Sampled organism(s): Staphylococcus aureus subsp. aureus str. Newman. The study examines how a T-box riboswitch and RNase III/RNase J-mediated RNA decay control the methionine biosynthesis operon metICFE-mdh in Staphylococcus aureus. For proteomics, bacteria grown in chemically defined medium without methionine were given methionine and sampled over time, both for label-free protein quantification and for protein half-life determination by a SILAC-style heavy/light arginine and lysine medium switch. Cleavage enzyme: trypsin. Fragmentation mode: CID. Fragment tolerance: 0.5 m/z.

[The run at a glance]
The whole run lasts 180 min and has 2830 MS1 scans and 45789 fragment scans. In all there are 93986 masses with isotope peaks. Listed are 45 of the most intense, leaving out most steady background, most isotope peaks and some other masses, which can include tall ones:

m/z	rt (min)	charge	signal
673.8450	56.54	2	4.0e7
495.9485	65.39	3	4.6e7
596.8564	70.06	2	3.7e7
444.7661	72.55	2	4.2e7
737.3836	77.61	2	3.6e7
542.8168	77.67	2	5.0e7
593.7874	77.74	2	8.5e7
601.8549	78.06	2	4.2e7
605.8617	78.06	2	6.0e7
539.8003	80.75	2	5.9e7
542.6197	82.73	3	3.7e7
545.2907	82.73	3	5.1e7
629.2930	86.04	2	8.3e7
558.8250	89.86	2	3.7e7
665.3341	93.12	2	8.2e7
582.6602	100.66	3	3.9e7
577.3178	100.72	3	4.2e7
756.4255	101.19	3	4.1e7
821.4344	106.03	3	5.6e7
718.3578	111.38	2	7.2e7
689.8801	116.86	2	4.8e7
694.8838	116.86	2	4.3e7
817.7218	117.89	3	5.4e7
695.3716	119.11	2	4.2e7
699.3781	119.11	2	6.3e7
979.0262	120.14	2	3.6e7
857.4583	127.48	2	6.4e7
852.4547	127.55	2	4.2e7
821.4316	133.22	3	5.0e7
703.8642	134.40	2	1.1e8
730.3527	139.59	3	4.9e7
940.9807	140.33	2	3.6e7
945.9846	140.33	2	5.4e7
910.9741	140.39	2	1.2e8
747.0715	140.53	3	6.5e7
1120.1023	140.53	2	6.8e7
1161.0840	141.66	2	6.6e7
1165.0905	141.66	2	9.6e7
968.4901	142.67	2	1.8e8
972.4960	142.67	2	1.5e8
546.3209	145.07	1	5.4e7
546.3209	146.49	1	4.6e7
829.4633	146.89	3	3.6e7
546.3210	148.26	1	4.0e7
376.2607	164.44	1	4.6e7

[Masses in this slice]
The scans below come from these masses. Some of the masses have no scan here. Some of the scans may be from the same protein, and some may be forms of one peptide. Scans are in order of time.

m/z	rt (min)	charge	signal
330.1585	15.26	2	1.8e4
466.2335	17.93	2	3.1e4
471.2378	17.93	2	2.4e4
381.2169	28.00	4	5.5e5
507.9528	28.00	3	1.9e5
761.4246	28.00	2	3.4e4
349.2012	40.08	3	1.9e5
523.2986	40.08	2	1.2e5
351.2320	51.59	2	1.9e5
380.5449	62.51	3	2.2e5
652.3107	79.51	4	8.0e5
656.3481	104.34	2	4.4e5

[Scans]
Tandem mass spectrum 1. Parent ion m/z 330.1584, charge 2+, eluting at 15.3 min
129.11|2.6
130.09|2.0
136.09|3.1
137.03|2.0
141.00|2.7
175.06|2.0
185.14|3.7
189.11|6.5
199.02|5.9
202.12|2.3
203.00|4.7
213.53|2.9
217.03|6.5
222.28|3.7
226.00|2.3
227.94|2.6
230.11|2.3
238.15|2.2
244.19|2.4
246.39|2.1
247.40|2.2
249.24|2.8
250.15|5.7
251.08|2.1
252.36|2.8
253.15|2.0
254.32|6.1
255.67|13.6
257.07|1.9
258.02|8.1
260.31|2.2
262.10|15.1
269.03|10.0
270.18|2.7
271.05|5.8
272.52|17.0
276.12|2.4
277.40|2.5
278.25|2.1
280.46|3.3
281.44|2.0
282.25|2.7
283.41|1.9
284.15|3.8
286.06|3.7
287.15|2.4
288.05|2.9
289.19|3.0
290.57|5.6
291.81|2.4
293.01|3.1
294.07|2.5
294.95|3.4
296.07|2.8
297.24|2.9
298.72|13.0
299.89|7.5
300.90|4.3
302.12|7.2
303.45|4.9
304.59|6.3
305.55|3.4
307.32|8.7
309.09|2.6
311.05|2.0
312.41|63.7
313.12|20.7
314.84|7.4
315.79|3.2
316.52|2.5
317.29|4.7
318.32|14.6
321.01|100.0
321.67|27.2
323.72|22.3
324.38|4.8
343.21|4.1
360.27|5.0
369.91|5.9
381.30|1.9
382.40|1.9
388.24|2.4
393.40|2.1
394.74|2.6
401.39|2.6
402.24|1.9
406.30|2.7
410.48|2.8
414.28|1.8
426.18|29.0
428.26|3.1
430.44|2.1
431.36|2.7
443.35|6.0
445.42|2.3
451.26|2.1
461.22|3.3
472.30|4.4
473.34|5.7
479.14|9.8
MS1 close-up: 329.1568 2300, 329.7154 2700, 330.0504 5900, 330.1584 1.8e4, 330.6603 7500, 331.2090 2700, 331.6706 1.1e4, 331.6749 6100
Annotated peaks: nothing assigned
Sequence: no reliable match

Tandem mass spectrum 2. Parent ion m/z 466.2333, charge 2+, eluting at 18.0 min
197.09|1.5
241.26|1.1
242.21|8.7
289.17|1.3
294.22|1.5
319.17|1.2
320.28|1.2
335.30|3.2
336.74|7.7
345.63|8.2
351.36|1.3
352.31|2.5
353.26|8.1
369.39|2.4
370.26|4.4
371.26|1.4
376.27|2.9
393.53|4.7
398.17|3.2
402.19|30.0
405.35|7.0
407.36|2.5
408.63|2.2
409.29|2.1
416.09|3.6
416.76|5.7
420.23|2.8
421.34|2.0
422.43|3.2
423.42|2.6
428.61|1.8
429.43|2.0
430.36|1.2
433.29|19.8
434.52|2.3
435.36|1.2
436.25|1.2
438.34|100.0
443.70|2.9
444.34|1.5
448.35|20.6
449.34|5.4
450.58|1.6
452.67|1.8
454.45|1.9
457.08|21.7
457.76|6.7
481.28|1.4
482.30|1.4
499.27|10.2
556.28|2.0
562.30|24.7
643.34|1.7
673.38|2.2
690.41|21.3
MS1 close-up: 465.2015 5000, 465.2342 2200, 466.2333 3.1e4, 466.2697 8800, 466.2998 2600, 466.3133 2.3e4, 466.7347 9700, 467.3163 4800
Annotated peaks: y(3) +SNR = 376.27, y(4) +G = 433.29, y(5) +E = 562.30, y(6) +Q = 690.41, y(6)(2+) = 345.63, y(7)(2+) +I = 402.19, b(3) +GAI = 242.21, b(4) +Q = 370.26, b(5) +E = 499.27, b(6) +G = 556.28, y(6)-17 = 673.38, b(4)-18 = 352.31, b(4)-17 = 353.26, p-18(2+) = 457.08, b(4) M+1 = 371.26
Sequence: GAIQEGSNR
Confidence: firm, 99%
Other candidates: -

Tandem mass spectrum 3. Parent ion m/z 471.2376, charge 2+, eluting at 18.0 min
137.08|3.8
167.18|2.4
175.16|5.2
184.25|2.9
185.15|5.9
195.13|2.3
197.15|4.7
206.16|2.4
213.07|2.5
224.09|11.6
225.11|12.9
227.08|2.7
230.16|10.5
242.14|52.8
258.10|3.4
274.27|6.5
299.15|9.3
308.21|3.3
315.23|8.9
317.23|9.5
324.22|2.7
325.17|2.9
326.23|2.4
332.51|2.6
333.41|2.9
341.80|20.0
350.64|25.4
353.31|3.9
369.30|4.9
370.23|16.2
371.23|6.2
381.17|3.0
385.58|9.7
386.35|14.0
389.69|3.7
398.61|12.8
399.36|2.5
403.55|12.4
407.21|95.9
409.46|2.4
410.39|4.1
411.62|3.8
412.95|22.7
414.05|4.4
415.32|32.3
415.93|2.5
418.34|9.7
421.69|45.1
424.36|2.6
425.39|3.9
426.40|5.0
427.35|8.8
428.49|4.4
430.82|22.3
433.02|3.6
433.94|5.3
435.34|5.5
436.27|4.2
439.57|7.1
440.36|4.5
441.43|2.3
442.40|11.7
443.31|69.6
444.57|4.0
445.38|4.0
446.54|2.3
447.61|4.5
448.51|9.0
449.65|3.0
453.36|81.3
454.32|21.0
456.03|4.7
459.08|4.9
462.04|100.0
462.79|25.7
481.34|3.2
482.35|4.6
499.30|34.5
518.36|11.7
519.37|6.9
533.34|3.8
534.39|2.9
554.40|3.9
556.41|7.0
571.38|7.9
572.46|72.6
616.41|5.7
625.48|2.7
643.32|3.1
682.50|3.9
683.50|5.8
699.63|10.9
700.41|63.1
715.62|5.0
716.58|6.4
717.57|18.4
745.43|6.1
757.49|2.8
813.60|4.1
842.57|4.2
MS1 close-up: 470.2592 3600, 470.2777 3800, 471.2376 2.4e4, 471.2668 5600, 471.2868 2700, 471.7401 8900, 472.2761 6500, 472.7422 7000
Relative to scan 2, the neutral mass is about 10.01 Da heavier. Shared peaks include that scan's b(3), b(4), b(5) and b(6). Moved by the same mass, divided by the ion's charge: that scan's y(3) to 386.35, y(4) to 443.31, y(5) to 572.46, y(6) to 700.41, y(6)(2+) to 350.64.
Annotated peaks: y(1) +R[Label:13C(6)15N(4)] = 185.15, y(2) +N = 299.15, y(3) +S = 386.35, y(4) +G = 443.31, y(5) +E = 572.46, y(6) +Q = 700.41, y(6)(2+) = 350.64, y(7)(2+) +I = 407.21, b(3) +GAI = 242.14, b(4) +Q = 370.23, b(5) +E = 499.30, b(6) +G = 556.41, b(7) +S = 643.32, b(8) +N = 757.49, y(1)-18 = 167.18, b(4)-17 = 353.31, b(5)-18 = 481.34, b(5)-17 = 482.35, p-18(2+) = 462.04
Sequence: GAIQEGSNR[Label:13C(6)15N(4)]
Confidence: firm, 99%
Other candidates: -

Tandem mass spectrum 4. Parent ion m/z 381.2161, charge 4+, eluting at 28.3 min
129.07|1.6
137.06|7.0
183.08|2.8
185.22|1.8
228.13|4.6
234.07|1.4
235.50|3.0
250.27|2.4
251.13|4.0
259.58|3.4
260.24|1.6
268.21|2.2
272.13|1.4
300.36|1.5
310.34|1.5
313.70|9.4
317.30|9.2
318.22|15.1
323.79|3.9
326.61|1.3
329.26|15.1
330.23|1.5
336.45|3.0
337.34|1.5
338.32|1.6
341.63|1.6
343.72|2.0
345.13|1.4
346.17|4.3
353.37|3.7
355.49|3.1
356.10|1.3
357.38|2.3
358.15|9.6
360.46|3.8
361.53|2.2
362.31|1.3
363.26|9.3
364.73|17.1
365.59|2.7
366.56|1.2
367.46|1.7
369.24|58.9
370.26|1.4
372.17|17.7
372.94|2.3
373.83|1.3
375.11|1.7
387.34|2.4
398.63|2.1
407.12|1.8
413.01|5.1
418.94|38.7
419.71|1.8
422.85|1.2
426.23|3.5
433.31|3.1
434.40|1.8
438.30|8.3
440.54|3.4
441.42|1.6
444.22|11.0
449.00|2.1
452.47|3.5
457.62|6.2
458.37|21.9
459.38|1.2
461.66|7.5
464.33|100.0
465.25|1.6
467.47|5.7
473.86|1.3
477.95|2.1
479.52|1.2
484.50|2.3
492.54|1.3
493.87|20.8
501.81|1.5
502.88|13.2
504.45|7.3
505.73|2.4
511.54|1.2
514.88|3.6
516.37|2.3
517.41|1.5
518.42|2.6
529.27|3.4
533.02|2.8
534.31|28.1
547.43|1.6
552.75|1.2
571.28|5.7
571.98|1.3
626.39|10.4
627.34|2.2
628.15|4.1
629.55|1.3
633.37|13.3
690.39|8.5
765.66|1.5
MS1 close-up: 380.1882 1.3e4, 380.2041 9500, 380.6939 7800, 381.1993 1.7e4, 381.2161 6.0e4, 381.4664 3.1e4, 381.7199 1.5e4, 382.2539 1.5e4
Annotated peaks: y(3) +GSR[Label:13C(6)15N(4)] = 329.26, y(4) +E = 458.37, y(5) +A = 529.27, y(6) +P = 626.39, y(6)(2+) = 313.70, y(8)(2+) +LK[Label:13C(6)15N(2)] = 438.30, y(9)(2+) +E = 502.88, y(11)(3+) +LH = 418.94, y(12)(3+) +K[Label:13C(6)15N(2)] = 464.33, b(2) +MK[Label:13C(6)15N(2)] = 268.21, b(4) +LH = 518.42, y(9)-18(2+) = 493.87, b(3)-18 = 363.26, a(3) = 353.37, y(4) M+1 = 459.38, y(6) M+1 = 627.34
Sequence: MK[Label:13C(6)15N(2)]LHELK[Label:13C(6)15N(2)]PAEGSR[Label:13C(6)15N(4)]
Confidence: firm, 99%
Other candidates: -

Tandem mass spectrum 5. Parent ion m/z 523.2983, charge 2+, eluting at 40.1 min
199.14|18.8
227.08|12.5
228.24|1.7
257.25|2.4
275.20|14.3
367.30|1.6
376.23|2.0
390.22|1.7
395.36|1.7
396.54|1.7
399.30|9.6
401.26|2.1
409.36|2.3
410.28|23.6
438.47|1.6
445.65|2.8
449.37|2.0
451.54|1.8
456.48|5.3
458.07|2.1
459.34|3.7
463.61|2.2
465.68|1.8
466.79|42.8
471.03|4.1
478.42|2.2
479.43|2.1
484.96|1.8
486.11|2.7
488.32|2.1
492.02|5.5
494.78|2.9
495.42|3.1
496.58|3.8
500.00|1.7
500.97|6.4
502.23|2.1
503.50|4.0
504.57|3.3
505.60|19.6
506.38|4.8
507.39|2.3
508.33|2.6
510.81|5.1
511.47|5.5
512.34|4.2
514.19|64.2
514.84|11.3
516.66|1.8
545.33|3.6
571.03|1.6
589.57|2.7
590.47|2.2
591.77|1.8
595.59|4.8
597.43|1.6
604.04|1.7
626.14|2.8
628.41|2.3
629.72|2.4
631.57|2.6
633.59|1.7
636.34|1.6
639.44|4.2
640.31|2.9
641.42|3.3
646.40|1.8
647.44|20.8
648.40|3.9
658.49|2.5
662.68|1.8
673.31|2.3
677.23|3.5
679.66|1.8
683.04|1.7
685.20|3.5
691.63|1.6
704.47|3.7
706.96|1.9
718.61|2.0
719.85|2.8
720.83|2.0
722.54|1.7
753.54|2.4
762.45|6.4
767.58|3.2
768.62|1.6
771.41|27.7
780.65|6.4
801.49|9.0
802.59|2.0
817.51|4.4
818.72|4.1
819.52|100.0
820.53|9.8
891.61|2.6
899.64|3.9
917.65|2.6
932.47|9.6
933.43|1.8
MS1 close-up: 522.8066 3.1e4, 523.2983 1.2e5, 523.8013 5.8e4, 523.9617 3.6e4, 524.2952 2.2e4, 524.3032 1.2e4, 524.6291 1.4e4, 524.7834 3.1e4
Annotated peaks: y(2) +KK = 275.20, y(4) +LD = 503.50, y(6) +GS = 647.44, y(7) +N[Deamidated] = 762.45, y(8) +G = 819.52, y(8)(2+) = 410.28, y(9) +L = 932.47, y(9)(2+) = 466.79, b(2) +IL = 227.08, b(4) +GN[Deamidated] = 399.30, b(8) = 771.41, b(9) +K = 899.64, y(2)-18 = 257.25, y(8)-18 = 801.49, b(7)-17 = 639.44, a(2) = 199.14, p-18(2+) = 514.19, y(6) M+1 = 648.40, y(8)-18 M+1 = 802.59, y(8) M+1 = 820.53, y(9) M+1 = 933.43
Sequence: ILGN[Deamidated]GSLDKK
Confidence: firm, 99%
Other candidates: -

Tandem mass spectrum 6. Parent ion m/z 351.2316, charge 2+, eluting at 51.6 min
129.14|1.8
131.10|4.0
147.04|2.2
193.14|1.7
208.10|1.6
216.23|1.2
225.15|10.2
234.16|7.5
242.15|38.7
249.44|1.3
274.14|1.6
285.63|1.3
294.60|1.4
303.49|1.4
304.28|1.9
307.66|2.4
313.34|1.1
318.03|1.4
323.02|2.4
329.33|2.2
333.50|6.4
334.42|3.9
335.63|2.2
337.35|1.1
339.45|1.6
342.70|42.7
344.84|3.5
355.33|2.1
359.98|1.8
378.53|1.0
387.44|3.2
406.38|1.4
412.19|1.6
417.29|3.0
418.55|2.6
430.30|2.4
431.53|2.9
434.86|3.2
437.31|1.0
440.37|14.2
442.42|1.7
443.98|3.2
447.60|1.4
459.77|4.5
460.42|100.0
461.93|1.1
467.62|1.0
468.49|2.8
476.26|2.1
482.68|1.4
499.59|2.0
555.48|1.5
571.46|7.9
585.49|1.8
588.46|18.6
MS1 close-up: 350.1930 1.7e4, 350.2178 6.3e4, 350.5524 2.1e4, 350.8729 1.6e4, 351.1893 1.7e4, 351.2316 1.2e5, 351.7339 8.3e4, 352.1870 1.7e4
Annotated peaks: nothing assigned
Sequence: no reliable match

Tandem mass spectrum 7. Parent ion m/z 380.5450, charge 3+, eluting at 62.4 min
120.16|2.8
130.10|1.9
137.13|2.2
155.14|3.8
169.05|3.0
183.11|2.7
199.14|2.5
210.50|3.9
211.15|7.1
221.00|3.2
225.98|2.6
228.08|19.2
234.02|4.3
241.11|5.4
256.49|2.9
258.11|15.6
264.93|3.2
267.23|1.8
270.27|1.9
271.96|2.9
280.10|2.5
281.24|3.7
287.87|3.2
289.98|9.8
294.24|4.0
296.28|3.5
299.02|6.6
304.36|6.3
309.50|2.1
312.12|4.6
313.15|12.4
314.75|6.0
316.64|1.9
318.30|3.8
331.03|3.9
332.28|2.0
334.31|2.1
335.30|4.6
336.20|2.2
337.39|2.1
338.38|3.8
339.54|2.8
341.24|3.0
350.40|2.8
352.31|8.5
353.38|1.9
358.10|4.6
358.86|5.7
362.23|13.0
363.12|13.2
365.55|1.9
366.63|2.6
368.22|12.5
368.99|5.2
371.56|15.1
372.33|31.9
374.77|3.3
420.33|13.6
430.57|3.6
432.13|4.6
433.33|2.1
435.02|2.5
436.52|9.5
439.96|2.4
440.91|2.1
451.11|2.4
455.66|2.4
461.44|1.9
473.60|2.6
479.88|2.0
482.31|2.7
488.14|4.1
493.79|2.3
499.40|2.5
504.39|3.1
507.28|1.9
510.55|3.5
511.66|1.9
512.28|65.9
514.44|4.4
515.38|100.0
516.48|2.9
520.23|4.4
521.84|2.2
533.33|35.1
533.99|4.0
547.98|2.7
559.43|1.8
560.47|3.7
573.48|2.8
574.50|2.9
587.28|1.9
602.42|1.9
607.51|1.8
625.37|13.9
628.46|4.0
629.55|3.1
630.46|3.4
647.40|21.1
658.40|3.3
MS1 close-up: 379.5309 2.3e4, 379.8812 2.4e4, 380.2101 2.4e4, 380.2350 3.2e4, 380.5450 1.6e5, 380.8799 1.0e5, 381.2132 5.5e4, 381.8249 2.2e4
Annotated peaks: y(1) +K[Label:13C(6)15N(2)] = 155.14, y(4) +EDL = 512.28, y(5) +I = 625.37, y(5)(2+) = 313.15, y(7)(2+) +LT = 420.33, b(4) = 515.38, b(4)(2+) = 258.11, b(7)(2+) +IED = 436.52, b(4) M+1 = 516.48
Sequence: YHLTIEDLK[Label:13C(6)15N(2)]
Confidence: fair, 75%
Other candidates: -

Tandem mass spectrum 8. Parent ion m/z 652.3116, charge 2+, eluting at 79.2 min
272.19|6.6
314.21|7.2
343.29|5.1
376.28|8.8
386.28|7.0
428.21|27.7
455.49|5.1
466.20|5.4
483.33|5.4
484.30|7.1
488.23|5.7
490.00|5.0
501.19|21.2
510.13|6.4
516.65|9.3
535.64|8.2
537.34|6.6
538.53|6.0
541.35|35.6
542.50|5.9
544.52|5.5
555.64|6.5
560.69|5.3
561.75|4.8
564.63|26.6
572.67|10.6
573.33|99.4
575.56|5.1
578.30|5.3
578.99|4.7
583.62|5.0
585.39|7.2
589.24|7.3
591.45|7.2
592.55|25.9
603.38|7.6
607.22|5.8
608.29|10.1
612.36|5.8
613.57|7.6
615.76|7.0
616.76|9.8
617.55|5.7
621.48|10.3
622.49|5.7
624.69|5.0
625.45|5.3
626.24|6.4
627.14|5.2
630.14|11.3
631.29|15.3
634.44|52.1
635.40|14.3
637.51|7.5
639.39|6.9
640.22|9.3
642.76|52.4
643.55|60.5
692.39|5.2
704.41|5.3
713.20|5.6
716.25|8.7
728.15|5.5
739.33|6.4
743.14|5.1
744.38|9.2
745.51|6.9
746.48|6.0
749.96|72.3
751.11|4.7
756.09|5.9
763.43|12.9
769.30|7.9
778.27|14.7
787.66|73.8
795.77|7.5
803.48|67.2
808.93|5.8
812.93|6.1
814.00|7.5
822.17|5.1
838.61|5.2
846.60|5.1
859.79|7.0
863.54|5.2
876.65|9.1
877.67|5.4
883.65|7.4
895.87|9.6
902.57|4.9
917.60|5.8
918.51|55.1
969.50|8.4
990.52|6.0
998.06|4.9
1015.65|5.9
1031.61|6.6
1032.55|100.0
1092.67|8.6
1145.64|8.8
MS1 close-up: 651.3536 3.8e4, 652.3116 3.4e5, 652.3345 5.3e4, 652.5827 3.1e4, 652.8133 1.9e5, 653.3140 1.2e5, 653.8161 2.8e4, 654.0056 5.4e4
Annotated peaks: y(2) +ER[Label:13C(6)15N(4)] = 314.21, y(3) +N = 428.21, y(4) +L = 541.35, y(6) +FD = 803.48, y(7) +D = 918.51, y(8) +N = 1032.55, y(9) +I = 1145.64, y(9)(2+) = 573.33, b(3) +SAI = 272.19, b(4) +N = 386.28, b(5) +D = 501.19, b(7) +FD = 763.43, b(9) +LN = 990.52, y(5)-17 = 639.39, b(5)-18 = 483.33, b(5)-17 = 484.30, b(6)-17 = 631.29, p-18(2+) = 643.55, y(4) M+1 = 542.50
Sequence: SAINDFDLNER[Label:13C(6)15N(4)]
Confidence: firm, 99%
Other candidates: -

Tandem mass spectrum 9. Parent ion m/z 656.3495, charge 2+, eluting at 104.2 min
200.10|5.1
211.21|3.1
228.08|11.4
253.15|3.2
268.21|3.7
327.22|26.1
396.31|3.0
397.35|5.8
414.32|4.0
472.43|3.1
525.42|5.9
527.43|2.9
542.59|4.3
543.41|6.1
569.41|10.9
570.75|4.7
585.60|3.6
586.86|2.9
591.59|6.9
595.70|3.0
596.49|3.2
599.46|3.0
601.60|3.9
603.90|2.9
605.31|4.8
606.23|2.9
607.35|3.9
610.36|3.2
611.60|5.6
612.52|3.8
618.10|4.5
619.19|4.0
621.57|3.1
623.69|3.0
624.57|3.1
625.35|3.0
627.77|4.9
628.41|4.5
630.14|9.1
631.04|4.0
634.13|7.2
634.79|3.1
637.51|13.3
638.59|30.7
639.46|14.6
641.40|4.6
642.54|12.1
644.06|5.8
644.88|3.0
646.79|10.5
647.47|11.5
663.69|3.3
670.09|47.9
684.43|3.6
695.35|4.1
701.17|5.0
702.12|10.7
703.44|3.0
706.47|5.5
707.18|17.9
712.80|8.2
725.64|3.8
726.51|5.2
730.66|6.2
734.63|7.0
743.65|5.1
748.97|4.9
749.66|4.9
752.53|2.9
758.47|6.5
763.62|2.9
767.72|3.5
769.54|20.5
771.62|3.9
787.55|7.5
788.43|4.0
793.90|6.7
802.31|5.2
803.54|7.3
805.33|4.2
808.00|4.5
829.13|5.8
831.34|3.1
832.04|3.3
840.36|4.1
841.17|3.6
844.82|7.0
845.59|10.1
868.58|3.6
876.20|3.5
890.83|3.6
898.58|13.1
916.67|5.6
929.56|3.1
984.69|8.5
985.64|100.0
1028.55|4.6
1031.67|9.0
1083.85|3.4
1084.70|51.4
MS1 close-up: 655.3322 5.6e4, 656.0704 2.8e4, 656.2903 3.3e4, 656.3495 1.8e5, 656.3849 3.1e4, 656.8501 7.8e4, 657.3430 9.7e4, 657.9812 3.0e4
Annotated peaks: y(5) = 569.41, y(7) +VT = 769.54, y(8) +E = 898.58, y(9) +S = 985.64, y(10) +V = 1084.70, b(3) +NLV = 327.22, b(4) +S = 414.32, b(5) +E = 543.41, b(6) +V = 642.54, b(9) +TDA = 929.56, b(10) +V = 1028.55, y(7)-17 = 752.53, b(2)-17 = 211.21, b(4)-18 = 396.31, b(4)-17 = 397.35, b(5)-18 = 525.42, b(7)-17 = 726.51, p-18(2+) = 647.47
Sequence: NLVSEVTDAVEK[Label:13C(6)15N(2)]
Confidence: firm, 99%
Other candidates: -

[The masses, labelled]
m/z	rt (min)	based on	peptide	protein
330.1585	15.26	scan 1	unassigned	-
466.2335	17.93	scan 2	GAIQEGSNR	porA
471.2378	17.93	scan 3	GAIQEGSNR[Label:13C(6)15N(4)]	porA
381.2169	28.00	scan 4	MK[Label:13C(6)15N(2)]LHELK[Label:13C(6)15N(2)]PAEGSR[Label:13C(6)15N(4)]	rplO
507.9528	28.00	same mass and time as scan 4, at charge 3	MK[Label:13C(6)15N(2)]LHELK[Label:13C(6)15N(2)]PAEGSR[Label:13C(6)15N(4)]	rplO
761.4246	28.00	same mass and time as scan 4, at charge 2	MK[Label:13C(6)15N(2)]LHELK[Label:13C(6)15N(2)]PAEGSR[Label:13C(6)15N(4)]	rplO
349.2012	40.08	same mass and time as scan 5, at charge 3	ILGN[Deamidated]GSLDKK	rplO
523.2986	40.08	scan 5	ILGN[Deamidated]GSLDKK	rplO
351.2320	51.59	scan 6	unassigned	-
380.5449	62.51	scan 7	YHLTIEDLK[Label:13C(6)15N(2)] (uncertain)	-
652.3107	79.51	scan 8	SAINDFDLNER[Label:13C(6)15N(4)]	Acetyltransferase, GNAT family protein (A0A0H3K9N4)
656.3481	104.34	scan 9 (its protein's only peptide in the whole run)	NLVSEVTDAVEK[Label:13C(6)15N(2)]	SAV1363 (rests on one peptide)

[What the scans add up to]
- Scans 4 and 5: 2 peptides of Large ribosomal subunit protein uL15 (rplO, A6QJ73). These scans cover residues 1-13 and 111-120 of its 146 residues.